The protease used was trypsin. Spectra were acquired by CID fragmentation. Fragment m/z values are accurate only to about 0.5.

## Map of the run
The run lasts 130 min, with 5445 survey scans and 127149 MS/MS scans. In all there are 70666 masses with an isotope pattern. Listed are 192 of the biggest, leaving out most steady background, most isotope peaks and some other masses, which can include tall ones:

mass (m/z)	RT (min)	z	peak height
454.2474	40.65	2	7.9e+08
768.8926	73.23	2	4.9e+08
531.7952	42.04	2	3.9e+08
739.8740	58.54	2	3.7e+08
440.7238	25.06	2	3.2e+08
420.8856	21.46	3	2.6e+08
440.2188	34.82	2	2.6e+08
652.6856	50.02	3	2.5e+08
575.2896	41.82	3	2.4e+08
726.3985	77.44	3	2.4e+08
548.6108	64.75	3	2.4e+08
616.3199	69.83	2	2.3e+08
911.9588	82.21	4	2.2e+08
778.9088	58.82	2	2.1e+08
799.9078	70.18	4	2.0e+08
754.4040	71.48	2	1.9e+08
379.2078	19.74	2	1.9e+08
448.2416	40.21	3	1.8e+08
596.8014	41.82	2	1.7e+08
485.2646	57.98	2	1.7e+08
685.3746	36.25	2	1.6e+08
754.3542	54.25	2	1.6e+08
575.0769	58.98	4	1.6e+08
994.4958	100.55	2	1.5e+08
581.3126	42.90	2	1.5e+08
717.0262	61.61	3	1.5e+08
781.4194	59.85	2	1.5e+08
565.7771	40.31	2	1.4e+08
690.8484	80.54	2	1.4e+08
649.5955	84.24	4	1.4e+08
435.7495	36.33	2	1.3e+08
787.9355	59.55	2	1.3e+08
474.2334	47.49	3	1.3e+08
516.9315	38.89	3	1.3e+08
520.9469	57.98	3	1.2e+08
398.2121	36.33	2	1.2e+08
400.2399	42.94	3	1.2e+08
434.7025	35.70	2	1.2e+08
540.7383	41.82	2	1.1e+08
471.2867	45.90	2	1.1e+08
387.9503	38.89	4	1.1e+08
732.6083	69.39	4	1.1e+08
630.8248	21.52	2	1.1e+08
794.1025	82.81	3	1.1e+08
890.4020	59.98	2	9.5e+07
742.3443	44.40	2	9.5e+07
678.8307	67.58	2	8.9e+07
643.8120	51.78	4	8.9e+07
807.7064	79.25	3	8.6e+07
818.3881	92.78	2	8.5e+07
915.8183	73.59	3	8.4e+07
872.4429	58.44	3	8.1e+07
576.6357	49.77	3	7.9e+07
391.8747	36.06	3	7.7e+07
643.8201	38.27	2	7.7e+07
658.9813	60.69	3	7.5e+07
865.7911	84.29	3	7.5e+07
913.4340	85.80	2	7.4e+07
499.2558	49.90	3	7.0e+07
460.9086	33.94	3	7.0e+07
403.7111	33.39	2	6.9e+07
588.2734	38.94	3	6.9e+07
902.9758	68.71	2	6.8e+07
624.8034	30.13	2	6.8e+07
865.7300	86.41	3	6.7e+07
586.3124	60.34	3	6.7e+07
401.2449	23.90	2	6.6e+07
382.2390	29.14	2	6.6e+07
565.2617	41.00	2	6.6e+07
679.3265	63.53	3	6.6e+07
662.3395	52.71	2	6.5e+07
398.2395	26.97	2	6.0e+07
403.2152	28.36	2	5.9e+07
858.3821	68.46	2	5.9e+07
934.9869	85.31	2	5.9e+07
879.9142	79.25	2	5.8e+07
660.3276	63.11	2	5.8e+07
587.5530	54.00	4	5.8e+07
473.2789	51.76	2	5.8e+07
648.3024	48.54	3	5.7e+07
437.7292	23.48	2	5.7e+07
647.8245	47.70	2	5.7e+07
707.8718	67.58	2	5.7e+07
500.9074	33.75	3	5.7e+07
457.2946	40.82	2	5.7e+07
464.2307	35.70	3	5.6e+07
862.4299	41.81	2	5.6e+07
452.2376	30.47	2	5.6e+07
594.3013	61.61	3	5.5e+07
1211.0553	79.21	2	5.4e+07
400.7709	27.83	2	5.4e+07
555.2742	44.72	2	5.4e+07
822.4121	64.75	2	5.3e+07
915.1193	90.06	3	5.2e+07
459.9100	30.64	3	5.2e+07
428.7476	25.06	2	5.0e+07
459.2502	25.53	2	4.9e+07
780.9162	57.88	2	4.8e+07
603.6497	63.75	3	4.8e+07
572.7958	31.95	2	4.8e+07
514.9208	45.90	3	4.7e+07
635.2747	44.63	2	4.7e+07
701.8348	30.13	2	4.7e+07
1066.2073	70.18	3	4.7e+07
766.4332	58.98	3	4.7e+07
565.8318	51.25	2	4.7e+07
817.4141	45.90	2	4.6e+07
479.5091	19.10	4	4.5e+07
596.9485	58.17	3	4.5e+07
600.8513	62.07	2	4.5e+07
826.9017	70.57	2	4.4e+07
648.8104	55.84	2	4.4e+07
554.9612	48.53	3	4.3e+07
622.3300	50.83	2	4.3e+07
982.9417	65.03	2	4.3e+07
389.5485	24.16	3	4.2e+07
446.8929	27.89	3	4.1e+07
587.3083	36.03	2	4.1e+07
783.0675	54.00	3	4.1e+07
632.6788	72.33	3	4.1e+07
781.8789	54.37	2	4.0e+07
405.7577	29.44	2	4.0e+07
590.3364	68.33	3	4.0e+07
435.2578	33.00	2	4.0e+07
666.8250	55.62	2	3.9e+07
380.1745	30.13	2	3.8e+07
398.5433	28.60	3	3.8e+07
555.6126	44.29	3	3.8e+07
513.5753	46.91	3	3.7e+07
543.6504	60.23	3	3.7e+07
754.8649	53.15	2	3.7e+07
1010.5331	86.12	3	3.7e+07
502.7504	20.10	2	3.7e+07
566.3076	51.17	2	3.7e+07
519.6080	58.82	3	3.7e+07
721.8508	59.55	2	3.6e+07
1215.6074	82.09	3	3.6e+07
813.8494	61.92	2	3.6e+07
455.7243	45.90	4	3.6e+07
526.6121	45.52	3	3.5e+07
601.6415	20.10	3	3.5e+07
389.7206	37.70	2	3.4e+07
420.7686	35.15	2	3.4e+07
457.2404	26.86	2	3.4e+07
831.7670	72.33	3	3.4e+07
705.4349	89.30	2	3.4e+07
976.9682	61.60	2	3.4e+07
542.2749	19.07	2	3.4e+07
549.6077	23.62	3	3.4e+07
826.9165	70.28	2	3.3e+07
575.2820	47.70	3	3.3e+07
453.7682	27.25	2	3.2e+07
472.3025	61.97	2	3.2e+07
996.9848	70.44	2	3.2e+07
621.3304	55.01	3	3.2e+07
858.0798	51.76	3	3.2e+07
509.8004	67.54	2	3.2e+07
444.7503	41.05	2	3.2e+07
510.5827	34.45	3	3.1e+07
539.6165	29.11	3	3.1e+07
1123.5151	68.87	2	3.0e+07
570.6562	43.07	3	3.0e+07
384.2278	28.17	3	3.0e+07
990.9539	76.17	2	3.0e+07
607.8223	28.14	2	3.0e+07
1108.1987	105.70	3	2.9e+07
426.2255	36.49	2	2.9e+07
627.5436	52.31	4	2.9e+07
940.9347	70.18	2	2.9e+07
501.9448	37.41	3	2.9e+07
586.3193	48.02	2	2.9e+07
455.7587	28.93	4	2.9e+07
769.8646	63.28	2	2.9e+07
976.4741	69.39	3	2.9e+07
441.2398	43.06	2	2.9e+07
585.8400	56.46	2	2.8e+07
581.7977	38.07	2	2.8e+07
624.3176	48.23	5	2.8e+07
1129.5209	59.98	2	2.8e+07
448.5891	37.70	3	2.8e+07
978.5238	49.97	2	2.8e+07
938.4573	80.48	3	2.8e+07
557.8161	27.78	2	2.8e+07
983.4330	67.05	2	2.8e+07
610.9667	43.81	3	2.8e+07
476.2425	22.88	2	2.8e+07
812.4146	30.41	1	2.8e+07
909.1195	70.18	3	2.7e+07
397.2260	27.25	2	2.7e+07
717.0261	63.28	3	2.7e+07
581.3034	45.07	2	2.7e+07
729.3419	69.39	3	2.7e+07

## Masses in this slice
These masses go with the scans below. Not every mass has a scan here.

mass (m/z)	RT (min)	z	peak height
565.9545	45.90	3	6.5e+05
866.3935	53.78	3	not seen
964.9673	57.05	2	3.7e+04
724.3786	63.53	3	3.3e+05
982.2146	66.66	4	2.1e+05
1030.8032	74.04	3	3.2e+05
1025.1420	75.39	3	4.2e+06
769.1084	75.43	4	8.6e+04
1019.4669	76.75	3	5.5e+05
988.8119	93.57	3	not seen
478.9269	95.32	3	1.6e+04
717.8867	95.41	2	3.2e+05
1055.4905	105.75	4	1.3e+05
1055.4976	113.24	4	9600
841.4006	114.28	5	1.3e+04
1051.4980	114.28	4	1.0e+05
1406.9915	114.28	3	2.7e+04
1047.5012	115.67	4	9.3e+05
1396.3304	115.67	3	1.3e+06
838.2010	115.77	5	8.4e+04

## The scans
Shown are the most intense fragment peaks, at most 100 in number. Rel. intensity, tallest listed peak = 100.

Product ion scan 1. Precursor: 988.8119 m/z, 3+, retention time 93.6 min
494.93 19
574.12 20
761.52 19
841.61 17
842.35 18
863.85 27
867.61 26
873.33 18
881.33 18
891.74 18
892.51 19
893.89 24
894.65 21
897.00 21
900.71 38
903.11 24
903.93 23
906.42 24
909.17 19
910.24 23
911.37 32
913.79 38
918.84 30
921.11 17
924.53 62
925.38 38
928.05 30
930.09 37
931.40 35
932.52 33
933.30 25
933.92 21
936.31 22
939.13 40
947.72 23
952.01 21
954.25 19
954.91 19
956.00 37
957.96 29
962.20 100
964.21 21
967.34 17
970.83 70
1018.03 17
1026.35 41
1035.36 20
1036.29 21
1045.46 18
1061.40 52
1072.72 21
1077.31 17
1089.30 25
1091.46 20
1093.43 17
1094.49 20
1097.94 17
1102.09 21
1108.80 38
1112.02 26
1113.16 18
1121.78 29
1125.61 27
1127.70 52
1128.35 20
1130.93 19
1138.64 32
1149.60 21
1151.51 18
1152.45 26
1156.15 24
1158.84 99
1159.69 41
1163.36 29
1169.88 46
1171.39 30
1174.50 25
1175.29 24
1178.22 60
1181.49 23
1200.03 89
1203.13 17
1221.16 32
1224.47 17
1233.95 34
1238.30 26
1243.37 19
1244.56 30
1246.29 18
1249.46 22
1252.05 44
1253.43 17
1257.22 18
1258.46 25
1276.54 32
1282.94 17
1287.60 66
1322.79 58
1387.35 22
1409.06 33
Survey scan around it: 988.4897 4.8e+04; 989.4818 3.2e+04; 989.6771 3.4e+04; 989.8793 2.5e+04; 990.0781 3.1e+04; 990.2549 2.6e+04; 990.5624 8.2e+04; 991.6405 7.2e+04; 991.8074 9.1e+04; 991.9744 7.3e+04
Rank 1: DYLMSTHFWGPVAN(deam)WGLPIAAINDM(ox)K - speculative, 20%; DYLMSTHFWGPVANWGLPIAAINDM(ox)K as its M+1 isotope - speculative, 5%; DYLMSTHFWGPVANWGLPIAAIN(deam)DM(ox)K - speculative, 5%
Annotation (best match): 863.85 = y16++, 892.51 = y17++, 1127.70 = y20++, 1158.84 = y11+, 1159.69 = y11+ iso1, 1178.22 = y21++, 1181.49 = b9+, 1287.60 = y23++

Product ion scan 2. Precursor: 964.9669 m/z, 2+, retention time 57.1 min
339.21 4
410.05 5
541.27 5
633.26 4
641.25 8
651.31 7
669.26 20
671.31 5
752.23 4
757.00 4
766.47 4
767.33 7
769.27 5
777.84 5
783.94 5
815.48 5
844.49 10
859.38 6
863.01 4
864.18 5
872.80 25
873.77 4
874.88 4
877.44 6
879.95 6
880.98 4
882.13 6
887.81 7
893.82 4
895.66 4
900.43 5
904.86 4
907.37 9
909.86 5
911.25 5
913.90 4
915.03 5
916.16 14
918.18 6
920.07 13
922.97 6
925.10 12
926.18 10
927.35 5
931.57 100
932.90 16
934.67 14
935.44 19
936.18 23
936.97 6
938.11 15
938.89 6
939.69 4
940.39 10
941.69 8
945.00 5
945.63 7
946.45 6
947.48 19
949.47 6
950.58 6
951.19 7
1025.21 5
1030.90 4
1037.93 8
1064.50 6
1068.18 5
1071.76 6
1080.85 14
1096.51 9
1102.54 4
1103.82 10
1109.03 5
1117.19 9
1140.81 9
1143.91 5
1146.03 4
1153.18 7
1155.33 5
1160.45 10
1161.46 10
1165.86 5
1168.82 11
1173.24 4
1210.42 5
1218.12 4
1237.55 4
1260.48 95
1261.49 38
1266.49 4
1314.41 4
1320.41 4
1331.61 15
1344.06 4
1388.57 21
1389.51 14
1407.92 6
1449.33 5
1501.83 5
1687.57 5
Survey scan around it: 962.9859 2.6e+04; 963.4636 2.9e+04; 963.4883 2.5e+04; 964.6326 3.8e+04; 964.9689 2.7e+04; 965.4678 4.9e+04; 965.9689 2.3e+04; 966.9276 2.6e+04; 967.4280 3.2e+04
Rank 1: VAAEGLGAPEVGAEMAEAEK - firm, 99%
Annotation: 410.05 = b5-H2O+, 541.27 = b6+, 641.25 = a8+, 651.31 = b8-H2O+, 669.26 = b8+, 766.47 = b9+, 844.49 = y17++, 877.44 = b10-H2O+, 879.95 = y18++, 935.44 = y9+, 1260.48 = y12+, 1261.49 = y12+ iso1, 1331.61 = y13+, 1388.57 = y14+, 1389.51 = y14+ iso1

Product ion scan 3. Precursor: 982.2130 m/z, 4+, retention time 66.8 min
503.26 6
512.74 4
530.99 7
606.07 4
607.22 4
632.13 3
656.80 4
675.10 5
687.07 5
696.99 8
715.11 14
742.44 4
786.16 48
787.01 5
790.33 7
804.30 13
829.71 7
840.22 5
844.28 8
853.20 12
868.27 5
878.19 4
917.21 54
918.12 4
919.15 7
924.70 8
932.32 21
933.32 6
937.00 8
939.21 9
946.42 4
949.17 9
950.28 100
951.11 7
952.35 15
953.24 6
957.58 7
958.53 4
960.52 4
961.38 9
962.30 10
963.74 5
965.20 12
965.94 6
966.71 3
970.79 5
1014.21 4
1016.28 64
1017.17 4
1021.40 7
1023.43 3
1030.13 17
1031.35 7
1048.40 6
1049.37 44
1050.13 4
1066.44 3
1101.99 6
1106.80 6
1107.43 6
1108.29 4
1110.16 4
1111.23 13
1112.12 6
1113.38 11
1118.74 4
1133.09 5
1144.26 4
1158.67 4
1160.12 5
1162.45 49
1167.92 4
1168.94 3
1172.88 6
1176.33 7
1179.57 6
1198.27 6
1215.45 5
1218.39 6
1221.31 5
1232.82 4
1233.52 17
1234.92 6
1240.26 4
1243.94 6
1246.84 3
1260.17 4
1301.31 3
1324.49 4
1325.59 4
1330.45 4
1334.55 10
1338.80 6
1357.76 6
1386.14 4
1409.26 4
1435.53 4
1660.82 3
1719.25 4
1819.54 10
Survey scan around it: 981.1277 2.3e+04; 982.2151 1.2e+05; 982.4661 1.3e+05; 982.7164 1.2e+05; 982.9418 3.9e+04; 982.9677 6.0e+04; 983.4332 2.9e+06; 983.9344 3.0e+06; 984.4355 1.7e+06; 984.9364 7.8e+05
Rank 1: REVMSVSYASTNLEWLHGC(cam)PPPYHTFEEPTYVK as its M+1 isotope - fair, 65%; REVMSVSYASTN(deam)LEWLHGC(cam)PPPYHTFEEPTYVK - speculative, 20%
The 1 Da shift has two readings: isotope or deamidation.
Annotation (best match): 607.22 = y5+, 804.30 = y13++, 853.20 = y14++, 939.21 = y23+++, 952.35 = b8+, 953.24 = b8+ iso1, 961.38 = y16++, 962.30 = y24-H2O+++, 1023.43 = b9+, 1030.13 = y17++, 1111.23 = b19++, 1113.38 = y9+, 1179.57 = y19++, 1233.52 = y10-NH3+, 1325.59 = b12+, 1357.76 = y22++

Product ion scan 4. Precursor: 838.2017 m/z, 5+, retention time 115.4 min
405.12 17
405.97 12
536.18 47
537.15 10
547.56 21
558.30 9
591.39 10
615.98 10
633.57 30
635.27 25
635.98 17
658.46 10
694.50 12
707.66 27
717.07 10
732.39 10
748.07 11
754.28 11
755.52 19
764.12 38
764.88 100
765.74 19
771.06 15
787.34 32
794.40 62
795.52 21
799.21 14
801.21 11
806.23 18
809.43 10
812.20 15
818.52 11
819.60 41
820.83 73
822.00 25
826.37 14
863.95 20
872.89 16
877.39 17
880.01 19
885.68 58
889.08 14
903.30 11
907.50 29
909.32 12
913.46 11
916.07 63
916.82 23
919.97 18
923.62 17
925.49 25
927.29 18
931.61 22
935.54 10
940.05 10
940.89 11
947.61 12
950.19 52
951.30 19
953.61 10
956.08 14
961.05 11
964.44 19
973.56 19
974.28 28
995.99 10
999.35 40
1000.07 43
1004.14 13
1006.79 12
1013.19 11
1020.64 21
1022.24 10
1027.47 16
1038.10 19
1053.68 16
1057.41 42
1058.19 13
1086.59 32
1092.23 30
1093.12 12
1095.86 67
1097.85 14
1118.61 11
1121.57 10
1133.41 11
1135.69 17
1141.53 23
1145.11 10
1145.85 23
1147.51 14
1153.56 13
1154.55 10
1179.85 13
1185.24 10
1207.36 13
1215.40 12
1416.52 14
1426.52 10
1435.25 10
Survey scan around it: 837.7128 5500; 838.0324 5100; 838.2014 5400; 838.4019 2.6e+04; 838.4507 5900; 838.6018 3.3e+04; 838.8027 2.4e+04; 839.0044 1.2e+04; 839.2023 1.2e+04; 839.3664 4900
Rank 1: MLGQTPTKEELDAIIEEVDEDGSGTIDFEEFLVMMVR - good, 90%
Annotation: 405.12 = y3+, 536.18 = y4+, 537.15 = y4+ iso1, 558.30 = b10++, 635.27 = y5+, 764.88 = y12++ or b14++, 820.83 = b15++, 885.68 = b16++, 916.07 = y16++, 950.19 = b17++, 999.35 = b18++, 1038.10 = y18++, 1057.41 = b19++, 1095.86 = y19++, 1121.57 = b20++, 1145.11 = y20++, 1153.56 = y9+, 1154.55 = y9+ iso1

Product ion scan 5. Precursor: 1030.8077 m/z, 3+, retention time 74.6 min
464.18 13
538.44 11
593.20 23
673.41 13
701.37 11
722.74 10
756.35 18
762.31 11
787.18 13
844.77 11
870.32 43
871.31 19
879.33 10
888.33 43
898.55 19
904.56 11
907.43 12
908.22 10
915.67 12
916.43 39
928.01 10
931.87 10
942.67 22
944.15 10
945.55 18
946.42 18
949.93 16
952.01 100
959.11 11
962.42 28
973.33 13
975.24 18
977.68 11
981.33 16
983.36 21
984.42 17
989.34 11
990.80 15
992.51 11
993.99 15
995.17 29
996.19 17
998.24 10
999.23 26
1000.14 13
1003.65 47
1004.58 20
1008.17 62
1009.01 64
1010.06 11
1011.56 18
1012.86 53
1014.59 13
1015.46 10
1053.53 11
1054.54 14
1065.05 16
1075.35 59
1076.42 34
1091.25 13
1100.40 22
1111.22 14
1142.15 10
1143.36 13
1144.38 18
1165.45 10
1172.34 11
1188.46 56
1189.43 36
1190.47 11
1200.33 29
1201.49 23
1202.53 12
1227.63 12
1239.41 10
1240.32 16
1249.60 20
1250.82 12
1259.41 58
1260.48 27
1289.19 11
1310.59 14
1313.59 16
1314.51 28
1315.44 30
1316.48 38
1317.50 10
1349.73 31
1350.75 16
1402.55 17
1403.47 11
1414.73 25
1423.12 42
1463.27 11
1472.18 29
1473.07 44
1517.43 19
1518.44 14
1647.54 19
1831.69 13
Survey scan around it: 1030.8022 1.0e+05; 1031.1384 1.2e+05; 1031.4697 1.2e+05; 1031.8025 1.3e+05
Rank 1: M(ox)KEEEVEALLAGQEDSN(deam)GC(cam)INYEAFVK - fair, 80%; M(ox)KEEEVEALLAGQEDSNGC(cam)IN(deam)YEAFVK - speculative, 5%
The doubt is over which residue is modified.
Annotation (best match): 464.18 = y4+, 593.20 = y5+, 722.74 = b13++, 756.35 = y6+, 762.31 = b6+, 787.18 = b14++, 844.77 = b15++, 870.32 = y7+, 871.31 = y7+ iso1, 888.33 = b16++ or y15++, 916.43 = y16++, 952.01 = y17++, 962.42 = b8+, 983.36 = y8+, 984.42 = y8+ iso1, 1008.17 = y18++, 1054.54 = b19++, 1065.05 = y19++, 1075.35 = b9+, 1076.42 = b9+ iso1, 1100.40 = y20++, 1143.36 = y9+, 1165.45 = y21++, 1188.46 = b10+, 1189.43 = b10+ iso1, 1200.33 = y10+, 1201.49 = y10+ iso1, 1249.60 = b22++, 1259.41 = b11+, 1260.48 = b11+ iso1, 1315.44 = y11+, 1316.48 = b12+, 1317.50 = b12+ iso1, 1349.73 = b24++, 1402.55 = y12+, 1403.47 = y12+ iso1, 1423.12 = b25++, 1472.18 = y26++, 1473.07 = b26++, 1517.43 = y13+, 1518.44 = y13+ iso1, 1831.69 = y16+

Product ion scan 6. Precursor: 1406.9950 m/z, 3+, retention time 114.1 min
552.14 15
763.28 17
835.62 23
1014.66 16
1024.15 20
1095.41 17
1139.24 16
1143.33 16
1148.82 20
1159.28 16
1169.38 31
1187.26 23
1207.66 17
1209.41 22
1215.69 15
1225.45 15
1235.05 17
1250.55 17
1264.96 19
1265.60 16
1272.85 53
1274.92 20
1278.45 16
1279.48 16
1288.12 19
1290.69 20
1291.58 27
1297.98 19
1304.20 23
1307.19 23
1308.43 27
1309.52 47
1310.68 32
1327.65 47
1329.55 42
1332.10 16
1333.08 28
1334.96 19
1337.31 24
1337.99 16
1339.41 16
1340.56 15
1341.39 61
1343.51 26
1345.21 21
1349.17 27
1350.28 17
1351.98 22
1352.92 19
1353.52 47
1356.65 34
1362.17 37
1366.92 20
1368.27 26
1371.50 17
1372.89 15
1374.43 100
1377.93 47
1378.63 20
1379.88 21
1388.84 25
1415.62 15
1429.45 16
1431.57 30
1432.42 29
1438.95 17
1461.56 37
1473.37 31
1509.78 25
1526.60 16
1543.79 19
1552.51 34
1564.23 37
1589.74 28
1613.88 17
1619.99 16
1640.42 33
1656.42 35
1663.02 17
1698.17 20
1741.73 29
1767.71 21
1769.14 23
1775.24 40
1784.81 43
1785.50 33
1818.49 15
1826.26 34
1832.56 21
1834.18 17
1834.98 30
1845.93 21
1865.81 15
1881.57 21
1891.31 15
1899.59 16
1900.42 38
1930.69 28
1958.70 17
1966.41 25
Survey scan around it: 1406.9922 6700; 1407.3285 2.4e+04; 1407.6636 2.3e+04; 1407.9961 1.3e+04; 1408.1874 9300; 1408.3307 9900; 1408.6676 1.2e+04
Rank 1: M(ox)LGQTPTKEELDAIIEEVDEDGSGTIDFEEFLVMM(ox)VR - tentative, 50%; M(ox)LGQTPTKEELDAIIEEVDEDGSGTIDFEEFLVM(ox)MVR - tentative, 40%
The doubt is over which residue is modified.
Annotation (best match): 552.14 = y4+, 1169.38 = y9+, 1215.69 = b22++, 1278.45 = b24-H2O++, 1337.99 = b25++, 1341.39 = b12-H2O+, 1431.57 = y11+, 1432.42 = y11+ iso1, 1526.60 = b14-NH3+ or y12-H2O+, 1656.42 = b15+, 1767.71 = b16-H2O+, 1784.81 = b32++, 1785.50 = b16+, 1834.18 = b33++, 1899.59 = b34++

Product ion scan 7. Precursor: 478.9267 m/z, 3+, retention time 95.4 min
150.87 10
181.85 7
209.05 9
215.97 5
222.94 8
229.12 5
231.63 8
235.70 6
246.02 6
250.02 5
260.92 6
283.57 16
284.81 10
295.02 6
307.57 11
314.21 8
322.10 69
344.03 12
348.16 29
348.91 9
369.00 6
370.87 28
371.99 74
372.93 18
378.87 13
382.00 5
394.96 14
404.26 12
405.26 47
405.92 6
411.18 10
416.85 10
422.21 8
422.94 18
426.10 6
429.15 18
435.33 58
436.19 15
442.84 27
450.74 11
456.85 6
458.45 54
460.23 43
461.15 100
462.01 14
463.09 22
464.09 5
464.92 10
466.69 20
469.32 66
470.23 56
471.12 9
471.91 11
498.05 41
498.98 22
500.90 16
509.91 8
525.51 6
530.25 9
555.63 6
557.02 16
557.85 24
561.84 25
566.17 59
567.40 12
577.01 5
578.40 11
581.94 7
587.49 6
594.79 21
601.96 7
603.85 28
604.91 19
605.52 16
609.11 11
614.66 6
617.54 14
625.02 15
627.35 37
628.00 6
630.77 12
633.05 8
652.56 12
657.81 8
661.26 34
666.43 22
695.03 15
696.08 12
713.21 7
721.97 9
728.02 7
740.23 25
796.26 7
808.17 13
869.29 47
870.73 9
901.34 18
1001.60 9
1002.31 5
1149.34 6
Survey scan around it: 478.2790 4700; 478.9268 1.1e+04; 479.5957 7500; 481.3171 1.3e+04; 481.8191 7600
Rank 1: LDVGLELEMLFR - firm, 99%
Annotation: 229.12 = b2+, 283.57 = y4++, 314.21 = b6++, 322.10 = y2+, 348.16 = y5++, 370.87 = b7++, 426.10 = b8-H2O++, 435.33 = b8++ or y3+, 469.32 = y7++, 498.05 = b5+, 500.90 = b9++, 566.17 = y4+, 603.85 = y10++, 627.35 = b6+, 630.77 = b11++, 661.26 = y11++, 740.23 = b7+, 808.17 = y6+, 869.29 = b8+

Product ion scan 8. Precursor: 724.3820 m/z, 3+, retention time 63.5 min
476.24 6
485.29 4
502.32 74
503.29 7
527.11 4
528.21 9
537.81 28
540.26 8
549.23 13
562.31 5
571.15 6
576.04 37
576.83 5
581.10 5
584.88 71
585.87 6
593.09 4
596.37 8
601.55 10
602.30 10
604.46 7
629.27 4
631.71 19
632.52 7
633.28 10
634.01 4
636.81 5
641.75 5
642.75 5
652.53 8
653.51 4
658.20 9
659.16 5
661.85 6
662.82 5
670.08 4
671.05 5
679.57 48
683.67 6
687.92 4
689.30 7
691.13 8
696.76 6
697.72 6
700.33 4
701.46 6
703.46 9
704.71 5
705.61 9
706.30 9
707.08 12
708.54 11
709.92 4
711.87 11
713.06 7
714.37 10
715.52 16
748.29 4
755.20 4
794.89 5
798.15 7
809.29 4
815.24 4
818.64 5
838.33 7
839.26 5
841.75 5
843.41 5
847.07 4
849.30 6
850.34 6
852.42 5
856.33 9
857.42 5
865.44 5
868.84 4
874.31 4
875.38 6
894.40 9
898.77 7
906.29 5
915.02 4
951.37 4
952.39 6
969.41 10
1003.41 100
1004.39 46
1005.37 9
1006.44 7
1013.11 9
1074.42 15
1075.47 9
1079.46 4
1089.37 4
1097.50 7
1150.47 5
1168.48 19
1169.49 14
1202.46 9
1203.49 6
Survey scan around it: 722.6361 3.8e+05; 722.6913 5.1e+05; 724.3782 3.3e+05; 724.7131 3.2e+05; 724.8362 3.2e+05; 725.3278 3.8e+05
Rank 1: ELKDQELIQAPGPESELFK - firm, 99%
Annotation: 502.32 = y9++, 537.81 = y10++, 549.23 = b9++, 584.88 = b10++, 602.30 = y11++, 633.28 = b11++, 658.20 = y12++, 849.30 = y7+, 856.33 = b7+, 857.42 = b7+ iso1, 906.29 = y8+, 969.41 = b8+, 1003.41 = y9+, 1004.39 = y9+ iso1, 1013.11 = b18++, 1074.42 = y10+, 1075.47 = y10+ iso1, 1097.50 = b9+, 1168.48 = b10+, 1169.49 = b10+ iso1, 1202.46 = y11+, 1203.49 = y11+ iso1

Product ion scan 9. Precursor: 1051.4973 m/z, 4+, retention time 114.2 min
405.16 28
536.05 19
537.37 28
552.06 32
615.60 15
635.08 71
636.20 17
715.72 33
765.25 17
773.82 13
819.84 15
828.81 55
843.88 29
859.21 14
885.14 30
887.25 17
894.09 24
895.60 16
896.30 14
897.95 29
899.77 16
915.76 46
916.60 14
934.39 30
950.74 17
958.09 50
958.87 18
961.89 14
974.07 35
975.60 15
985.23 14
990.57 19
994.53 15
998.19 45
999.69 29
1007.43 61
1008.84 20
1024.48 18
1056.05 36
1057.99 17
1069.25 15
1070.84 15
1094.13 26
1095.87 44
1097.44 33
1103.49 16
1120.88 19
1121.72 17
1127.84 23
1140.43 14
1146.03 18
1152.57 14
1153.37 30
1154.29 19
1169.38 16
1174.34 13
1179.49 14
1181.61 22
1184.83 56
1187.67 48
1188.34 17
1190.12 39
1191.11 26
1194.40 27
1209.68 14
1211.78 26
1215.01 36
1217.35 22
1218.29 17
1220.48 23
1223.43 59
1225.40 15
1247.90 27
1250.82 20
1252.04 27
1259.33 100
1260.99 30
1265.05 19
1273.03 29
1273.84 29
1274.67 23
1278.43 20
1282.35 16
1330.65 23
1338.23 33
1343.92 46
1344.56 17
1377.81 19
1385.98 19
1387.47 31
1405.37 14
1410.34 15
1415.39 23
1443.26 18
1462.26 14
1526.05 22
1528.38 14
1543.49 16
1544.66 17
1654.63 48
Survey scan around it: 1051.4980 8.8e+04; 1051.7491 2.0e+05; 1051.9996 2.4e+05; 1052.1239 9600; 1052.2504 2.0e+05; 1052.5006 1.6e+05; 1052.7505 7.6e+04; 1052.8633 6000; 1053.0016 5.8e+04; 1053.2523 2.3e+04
Compared with scan 4, the neutral mass is about 15.99 Da heavier. The peaks in common include that scan's y3+, y5+ and y19++. Shifted by that mass, divided by the ion's charge: that scan's b15++ to 828.81, b17++ to 958.09, b18++ to 1007.43.
Rank 1: M(ox)LGQTPTKEELDAIIEEVDEDGSGTIDFEEFLVMMVR - firm, 99%
Annotation: 405.16 = y3+, 635.08 = y5+, 636.20 = y5+ iso1, 715.72 = b13++, 828.81 = b15++, 895.60 = y7+, 958.09 = b17++, 1007.43 = b18++, 1024.48 = y8+, 1056.05 = b19-H2O++, 1095.87 = y19++, 1209.68 = y21++, 1259.33 = b23++, 1330.65 = y23++, 1338.23 = b25++, 1387.47 = y24++, 1526.05 = b28++, 1654.63 = b30++

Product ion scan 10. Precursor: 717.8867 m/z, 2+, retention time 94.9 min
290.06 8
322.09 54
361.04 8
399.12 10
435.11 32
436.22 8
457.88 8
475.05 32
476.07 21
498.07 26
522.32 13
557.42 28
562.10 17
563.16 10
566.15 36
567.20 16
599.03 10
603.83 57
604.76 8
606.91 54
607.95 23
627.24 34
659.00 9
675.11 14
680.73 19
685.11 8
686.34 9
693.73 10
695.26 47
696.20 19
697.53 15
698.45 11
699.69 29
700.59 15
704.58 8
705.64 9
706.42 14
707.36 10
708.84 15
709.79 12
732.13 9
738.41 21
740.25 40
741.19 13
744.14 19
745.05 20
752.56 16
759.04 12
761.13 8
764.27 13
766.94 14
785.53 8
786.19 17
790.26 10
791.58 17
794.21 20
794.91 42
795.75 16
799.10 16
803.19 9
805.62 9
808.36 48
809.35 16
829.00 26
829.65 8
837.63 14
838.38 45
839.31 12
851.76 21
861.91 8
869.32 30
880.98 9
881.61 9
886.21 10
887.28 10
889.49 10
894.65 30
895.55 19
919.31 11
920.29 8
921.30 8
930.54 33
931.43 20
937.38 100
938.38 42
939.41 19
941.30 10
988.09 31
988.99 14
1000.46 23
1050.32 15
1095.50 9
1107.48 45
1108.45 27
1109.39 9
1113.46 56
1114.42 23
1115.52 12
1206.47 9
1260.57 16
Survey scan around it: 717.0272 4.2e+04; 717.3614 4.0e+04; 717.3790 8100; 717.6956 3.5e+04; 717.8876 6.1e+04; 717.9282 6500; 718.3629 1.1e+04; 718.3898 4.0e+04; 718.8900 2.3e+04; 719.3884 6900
Same neutral mass as scan 7, in a different charge state and at about the same time. Shared peaks include scan 7's b5+, b6+, b7+, b8+, y2+, y4+, y6+ and y10++.
Rank 1: LDVGLELEMLFR - firm, 99%
Annotation: 322.09 = y2+, 435.11 = y3+, 436.22 = y3+ iso1, 498.07 = b5+, 566.15 = y4+, 567.20 = y4+ iso1, 603.83 = y10++, 627.24 = b6+, 695.26 = y5+, 696.20 = y5+ iso1, 708.84 = precursor-H2O++, 740.25 = b7+, 741.19 = b7+ iso1, 808.36 = y6+, 809.35 = y6+ iso1, 869.32 = b8+, 937.38 = y7+, 938.38 = y7+ iso1, 1000.46 = b9+, 1050.32 = y8+, 1095.50 = b10-H2O+, 1107.48 = y9+, 1108.45 = y9+ iso1, 1113.46 = b10+, 1114.42 = b10+ iso1, 1206.47 = y10+, 1260.57 = b11+

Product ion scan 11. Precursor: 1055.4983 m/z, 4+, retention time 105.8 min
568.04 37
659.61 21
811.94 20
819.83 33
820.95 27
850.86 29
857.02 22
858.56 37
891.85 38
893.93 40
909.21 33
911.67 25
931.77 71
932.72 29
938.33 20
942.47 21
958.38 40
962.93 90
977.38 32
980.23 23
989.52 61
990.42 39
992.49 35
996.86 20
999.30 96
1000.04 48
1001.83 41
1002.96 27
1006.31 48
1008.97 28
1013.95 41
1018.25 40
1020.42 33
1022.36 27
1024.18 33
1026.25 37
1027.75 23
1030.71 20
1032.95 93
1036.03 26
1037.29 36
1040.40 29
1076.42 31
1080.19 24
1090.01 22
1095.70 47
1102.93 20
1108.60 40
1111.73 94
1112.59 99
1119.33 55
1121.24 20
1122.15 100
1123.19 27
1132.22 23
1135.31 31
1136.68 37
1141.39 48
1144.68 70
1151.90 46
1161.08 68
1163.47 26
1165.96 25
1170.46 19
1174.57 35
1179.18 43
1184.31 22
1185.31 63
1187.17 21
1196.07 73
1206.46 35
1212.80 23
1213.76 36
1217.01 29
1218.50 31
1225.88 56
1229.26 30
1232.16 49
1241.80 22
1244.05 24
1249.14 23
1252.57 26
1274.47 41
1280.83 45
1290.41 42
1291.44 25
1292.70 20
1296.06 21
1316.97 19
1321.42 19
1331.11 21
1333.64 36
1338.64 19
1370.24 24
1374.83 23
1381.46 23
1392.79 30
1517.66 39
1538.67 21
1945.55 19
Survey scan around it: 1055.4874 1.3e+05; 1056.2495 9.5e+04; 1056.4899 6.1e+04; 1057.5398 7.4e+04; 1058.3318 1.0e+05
Relative to scan 4, the neutral mass is about 31.99 Da heavier. Moved by the same mass, divided by the ion's charge: scan 4's y4+ to 568.04, y19++ to 1111.73, y20++ to 1161.08.
Rank 1: MLGQTPTKEELDAIIEEVDEDGSGTIDFEEFLVM(ox)M(ox)VR - tentative, 60%; M(ox)LGQTPTKEELDAIIEEVDEDGSGTIDFEEFLVM(ox)MVR - speculative, 15%; M(ox)LGQTPTKEELDAIIEEVDEDGSGTIDFEEFLVMM(ox)VR - speculative, 15%
The doubt is over which residue is modified.
Annotation (best match): 568.04 = y4+, 1111.73 = y19++, 1161.08 = y20++, 1179.18 = b21++, 1225.88 = y21++, 1290.41 = y22++, 1517.66 = b28++

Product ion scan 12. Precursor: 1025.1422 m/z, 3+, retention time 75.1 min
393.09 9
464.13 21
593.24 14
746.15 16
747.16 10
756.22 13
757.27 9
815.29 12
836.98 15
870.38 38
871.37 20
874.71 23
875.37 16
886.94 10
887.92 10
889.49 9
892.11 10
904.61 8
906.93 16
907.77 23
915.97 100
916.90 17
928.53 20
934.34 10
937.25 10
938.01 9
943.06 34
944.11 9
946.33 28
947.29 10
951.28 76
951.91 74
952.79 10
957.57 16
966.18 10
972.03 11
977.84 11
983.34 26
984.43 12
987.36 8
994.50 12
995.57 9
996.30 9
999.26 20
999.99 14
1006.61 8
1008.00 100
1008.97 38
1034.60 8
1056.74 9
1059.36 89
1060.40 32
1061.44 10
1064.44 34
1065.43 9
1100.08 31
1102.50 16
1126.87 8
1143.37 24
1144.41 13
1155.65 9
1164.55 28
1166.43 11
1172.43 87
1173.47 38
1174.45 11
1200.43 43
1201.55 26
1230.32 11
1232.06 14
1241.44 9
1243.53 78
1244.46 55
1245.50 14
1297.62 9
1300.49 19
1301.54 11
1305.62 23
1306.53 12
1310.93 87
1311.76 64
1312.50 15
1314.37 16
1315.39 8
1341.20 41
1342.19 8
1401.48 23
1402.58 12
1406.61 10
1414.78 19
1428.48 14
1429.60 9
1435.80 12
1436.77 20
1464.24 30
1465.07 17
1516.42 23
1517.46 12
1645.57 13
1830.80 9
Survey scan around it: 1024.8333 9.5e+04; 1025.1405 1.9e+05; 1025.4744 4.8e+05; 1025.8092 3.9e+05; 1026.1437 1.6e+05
Rank 1: MKEEEVEALLAGQEDSNGC(cam)INYEAFVK - firm, 99%
Annotation: 393.09 = y3+, 464.13 = y4+, 593.24 = y5+, 746.15 = b6+, 756.22 = y6+, 836.98 = b15++, 870.38 = y7+, 871.37 = y7+ iso1, 875.37 = b7+, 915.97 = y16++, 937.25 = b17++, 946.33 = b8+, 947.29 = b8+ iso1, 951.28 = y17++, 983.34 = y8+, 984.43 = y8+ iso1, 1008.00 = y18++, 1059.36 = b9+, 1060.40 = b9+ iso1, 1064.44 = y19++, 1100.08 = y20++, 1102.50 = b20++, 1143.37 = y9+, 1144.41 = y9+ iso1, 1164.55 = y21++, 1172.43 = b10+, 1173.47 = b10+ iso1, 1200.43 = y10+, 1201.55 = y10+ iso1, 1232.06 = b22-H2O++, 1241.44 = b22++, 1243.53 = b11+, 1244.46 = b11+ iso1, 1300.49 = b12+, 1301.54 = b12+ iso1, 1305.62 = b23++, 1314.37 = y11+, 1315.39 = y11+ iso1, 1341.20 = b24++, 1401.48 = y12+, 1402.58 = y12+ iso1, 1414.78 = b25++, 1464.24 = b26++, 1645.57 = y14+, 1830.80 = y16+

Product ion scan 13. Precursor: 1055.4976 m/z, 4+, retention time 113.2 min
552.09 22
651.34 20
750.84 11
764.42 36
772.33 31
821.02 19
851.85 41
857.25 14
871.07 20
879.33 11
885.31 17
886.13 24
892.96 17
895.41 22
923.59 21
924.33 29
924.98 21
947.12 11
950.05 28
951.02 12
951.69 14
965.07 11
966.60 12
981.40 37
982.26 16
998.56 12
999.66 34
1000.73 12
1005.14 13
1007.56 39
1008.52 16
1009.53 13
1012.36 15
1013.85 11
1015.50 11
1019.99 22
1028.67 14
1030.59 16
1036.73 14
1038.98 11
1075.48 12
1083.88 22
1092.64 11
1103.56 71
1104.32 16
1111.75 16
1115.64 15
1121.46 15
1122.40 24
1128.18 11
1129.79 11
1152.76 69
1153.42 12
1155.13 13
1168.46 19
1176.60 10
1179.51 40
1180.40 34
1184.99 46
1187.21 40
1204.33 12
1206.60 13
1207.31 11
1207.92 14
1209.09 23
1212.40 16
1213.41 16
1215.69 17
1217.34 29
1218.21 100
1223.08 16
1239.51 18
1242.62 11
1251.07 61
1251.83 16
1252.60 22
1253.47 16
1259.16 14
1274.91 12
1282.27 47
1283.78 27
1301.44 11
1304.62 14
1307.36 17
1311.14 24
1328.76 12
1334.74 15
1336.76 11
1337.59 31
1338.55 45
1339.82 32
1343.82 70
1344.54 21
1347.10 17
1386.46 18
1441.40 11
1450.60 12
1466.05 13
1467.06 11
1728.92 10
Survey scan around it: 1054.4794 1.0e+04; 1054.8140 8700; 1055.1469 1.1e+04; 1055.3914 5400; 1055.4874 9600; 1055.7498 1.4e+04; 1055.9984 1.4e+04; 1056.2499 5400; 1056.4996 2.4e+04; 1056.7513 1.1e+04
Rank 1: M(ox)LGQTPTKEELDAIIEEVDEDGSGTIDFEEFLVM(ox)MVR - tentative, 45%; M(ox)LGQTPTKEELDAIIEEVDEDGSGTIDFEEFLVMM(ox)VR - tentative, 45%
The doubt is over which residue is modified.
Annotation (best match): 552.09 = y4+, 651.34 = y5+, 764.42 = y6+, 772.33 = b14++, 851.85 = y14++, 981.40 = y17++, 1007.56 = b18++, 1103.56 = y19++, 1129.79 = b20++, 1187.21 = b21++, 1215.69 = b22++, 1259.16 = b23++, 1282.27 = y22++, 1338.55 = y23++ or b25++

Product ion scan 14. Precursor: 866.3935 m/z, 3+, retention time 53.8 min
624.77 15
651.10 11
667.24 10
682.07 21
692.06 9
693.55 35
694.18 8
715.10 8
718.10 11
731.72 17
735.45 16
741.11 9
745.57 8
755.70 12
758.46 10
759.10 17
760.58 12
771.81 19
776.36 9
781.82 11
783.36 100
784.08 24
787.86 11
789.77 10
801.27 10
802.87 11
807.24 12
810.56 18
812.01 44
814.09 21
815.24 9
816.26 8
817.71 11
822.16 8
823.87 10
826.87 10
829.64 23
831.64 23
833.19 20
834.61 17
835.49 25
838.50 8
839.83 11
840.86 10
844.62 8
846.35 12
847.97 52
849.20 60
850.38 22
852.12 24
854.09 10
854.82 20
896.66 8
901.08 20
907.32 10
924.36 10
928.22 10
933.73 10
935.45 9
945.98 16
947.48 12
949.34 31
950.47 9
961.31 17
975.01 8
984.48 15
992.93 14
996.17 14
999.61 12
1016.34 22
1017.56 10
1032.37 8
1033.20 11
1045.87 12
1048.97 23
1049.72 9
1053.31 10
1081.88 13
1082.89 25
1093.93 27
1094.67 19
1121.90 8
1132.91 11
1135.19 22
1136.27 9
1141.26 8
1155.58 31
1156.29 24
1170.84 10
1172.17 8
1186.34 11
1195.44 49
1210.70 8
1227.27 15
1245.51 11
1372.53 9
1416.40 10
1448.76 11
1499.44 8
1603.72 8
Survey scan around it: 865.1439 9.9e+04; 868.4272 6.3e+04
Rank 1: HACVPVDFEEVHVSSNADEEDIR - tentative, 40%
Annotation: 776.36 = y6+, 961.31 = y8+, 996.17 = y17++, 1093.93 = y19++, 1155.58 = b21++, 1195.44 = y21++

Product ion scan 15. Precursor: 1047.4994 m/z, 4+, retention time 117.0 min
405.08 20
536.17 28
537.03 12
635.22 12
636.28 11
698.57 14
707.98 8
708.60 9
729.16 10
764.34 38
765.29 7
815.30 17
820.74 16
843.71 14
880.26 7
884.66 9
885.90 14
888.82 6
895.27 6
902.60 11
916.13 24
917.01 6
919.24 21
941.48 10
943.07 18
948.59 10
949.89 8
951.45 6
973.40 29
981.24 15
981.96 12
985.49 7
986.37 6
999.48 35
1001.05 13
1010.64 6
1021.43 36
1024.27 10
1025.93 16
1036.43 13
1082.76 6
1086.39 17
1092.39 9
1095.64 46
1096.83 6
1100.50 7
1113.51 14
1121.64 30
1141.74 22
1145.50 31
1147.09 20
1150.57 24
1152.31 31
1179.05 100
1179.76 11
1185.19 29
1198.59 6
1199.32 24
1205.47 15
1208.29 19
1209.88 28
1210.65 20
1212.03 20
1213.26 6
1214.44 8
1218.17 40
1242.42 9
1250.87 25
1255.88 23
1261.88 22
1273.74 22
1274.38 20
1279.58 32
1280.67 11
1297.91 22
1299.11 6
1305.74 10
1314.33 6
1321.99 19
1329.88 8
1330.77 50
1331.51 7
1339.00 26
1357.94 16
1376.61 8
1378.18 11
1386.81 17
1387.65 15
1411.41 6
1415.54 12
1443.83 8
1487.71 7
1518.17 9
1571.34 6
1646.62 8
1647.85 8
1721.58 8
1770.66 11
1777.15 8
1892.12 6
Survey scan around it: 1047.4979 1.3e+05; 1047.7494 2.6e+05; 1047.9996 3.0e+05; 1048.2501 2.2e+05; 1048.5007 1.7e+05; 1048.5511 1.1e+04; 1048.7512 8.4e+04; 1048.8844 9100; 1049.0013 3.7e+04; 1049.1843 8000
The same neutral mass as scan 4, in a different charge state, but 2 min later. The peaks in common include that scan's b18++, b20++, y3+, y4+, y5+, y16++, y19++ and y20++.
Rank 1: MLGQTPTKEELDAIIEEVDEDGSGTIDFEEFLVMMVR - firm, 99%
Annotation: 405.08 = y3+, 536.17 = y4+, 537.03 = y4+ iso1, 635.22 = y5+, 707.98 = b13++, 729.16 = b7+, 764.34 = b14++, 916.13 = y16++, 949.89 = b17++, 999.48 = b18++, 1095.64 = y19++, 1121.64 = b20++, 1145.50 = y20++, 1179.05 = b21++, 1198.59 = b22-H2O++, 1209.88 = y21++, 1274.38 = y22++, 1279.58 = b24++, 1330.77 = y23++, 1386.81 = b26++, 1415.54 = y11+, 1518.17 = b28++, 1646.62 = b30++, 1777.15 = b32++, 1892.12 = b34++

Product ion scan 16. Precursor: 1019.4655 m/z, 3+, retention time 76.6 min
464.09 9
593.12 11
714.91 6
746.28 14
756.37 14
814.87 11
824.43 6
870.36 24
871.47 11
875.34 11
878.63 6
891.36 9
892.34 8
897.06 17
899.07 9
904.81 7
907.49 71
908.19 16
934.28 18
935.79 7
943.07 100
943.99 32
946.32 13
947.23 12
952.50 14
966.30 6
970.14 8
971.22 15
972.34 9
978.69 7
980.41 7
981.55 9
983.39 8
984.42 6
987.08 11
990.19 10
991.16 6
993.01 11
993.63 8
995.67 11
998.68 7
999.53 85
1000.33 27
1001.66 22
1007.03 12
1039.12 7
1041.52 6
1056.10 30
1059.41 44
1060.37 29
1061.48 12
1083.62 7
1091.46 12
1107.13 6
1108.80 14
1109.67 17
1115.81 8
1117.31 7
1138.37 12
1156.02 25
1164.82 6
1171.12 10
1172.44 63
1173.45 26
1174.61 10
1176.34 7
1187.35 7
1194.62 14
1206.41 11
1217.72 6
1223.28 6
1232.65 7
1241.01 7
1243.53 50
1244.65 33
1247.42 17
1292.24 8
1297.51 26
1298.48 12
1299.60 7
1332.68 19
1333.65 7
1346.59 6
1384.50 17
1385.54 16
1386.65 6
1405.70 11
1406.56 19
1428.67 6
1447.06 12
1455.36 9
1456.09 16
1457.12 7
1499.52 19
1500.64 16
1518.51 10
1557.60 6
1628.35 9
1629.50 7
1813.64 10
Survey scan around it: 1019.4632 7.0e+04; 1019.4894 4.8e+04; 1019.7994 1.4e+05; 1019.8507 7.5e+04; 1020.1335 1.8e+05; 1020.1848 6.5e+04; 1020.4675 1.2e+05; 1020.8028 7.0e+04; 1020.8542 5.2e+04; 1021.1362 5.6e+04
Relative to scan 12, the neutral mass is about 17.03 Da lighter. Shared peaks include that scan's b9+, b10+, b11+, y4+, y5+, y6+, y7+ and y8+. Moved by the same mass, divided by the ion's charge: that scan's b22++ to 1232.65, b24++ to 1332.68, b25++ to 1406.56, b26++ to 1456.09, y11+ to 1297.51.
Rank 1: MKEEEVEALLAGQEDSN(-nh3)GC(cam)INYEAFVK - fair, 65%
Annotation: 464.09 = y4+, 593.12 = y5+, 714.91 = b13++, 746.28 = b6+, 756.37 = y6+, 814.87 = y14++, 870.36 = y7+, 871.47 = y7+ iso1, 875.34 = b7+, 907.49 = y16++, 943.07 = y17++, 946.32 = b8+, 983.39 = y8+, 984.42 = y8+ iso1, 999.53 = y18++, 1056.10 = y19++, 1059.41 = b9+, 1060.37 = b9+ iso1, 1091.46 = y20++, 1156.02 = y21++, 1172.44 = b10+, 1173.45 = b10+ iso1, 1232.65 = b22++, 1243.53 = b11+, 1244.65 = b11+ iso1, 1297.51 = y11+, 1298.48 = y11+ iso1, 1332.68 = b24++, 1384.50 = y12+, 1385.54 = y12+ iso1, 1406.56 = b25++, 1428.67 = b13+, 1447.06 = b26-NH3++ or b26-H2O++, 1456.09 = b26++, 1499.52 = y13+, 1500.64 = y13+ iso1, 1557.60 = b14+, 1813.64 = y16+

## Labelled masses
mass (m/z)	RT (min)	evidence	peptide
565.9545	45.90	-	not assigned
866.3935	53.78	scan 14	HACVPVDFEEVHVSSNADEEDIR (only a guess)
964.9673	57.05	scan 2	VAAEGLGAPEVGAEMAEAEK
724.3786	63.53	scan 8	ELKDQELIQAPGPESELFK
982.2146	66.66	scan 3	REVMSVSYASTNLEWLHGC(cam)PPPYHTFEEPTYVK as its M+1 isotope (uncertain)
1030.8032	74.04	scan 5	M(ox)KEEEVEALLAGQEDSN(deam)GC(cam)INYEAFVK (site uncertain)
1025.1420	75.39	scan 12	MKEEEVEALLAGQEDSNGC(cam)INYEAFVK
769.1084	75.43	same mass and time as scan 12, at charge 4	MKEEEVEALLAGQEDSNGC(cam)INYEAFVK
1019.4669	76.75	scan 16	MKEEEVEALLAGQEDSN(-nh3)GC(cam)INYEAFVK (uncertain)
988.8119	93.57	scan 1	DYLMSTHFWGPVAN(deam)WGLPIAAINDM(ox)K (only a guess)
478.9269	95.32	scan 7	LDVGLELEMLFR
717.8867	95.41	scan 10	LDVGLELEMLFR
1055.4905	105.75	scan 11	MLGQTPTKEELDAIIEEVDEDGSGTIDFEEFLVM(ox)M(ox)VR (site uncertain)
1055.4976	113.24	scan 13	M(ox)LGQTPTKEELDAIIEEVDEDGSGTIDFEEFLVM(ox)MVR (site uncertain)
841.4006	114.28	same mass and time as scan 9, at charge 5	M(ox)LGQTPTKEELDAIIEEVDEDGSGTIDFEEFLVMMVR
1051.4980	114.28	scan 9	M(ox)LGQTPTKEELDAIIEEVDEDGSGTIDFEEFLVMMVR
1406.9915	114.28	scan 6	M(ox)LGQTPTKEELDAIIEEVDEDGSGTIDFEEFLVMM(ox)VR (site uncertain)
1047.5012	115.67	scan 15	MLGQTPTKEELDAIIEEVDEDGSGTIDFEEFLVMMVR
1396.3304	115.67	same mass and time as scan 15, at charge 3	MLGQTPTKEELDAIIEEVDEDGSGTIDFEEFLVMMVR
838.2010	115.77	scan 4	MLGQTPTKEELDAIIEEVDEDGSGTIDFEEFLVMMVR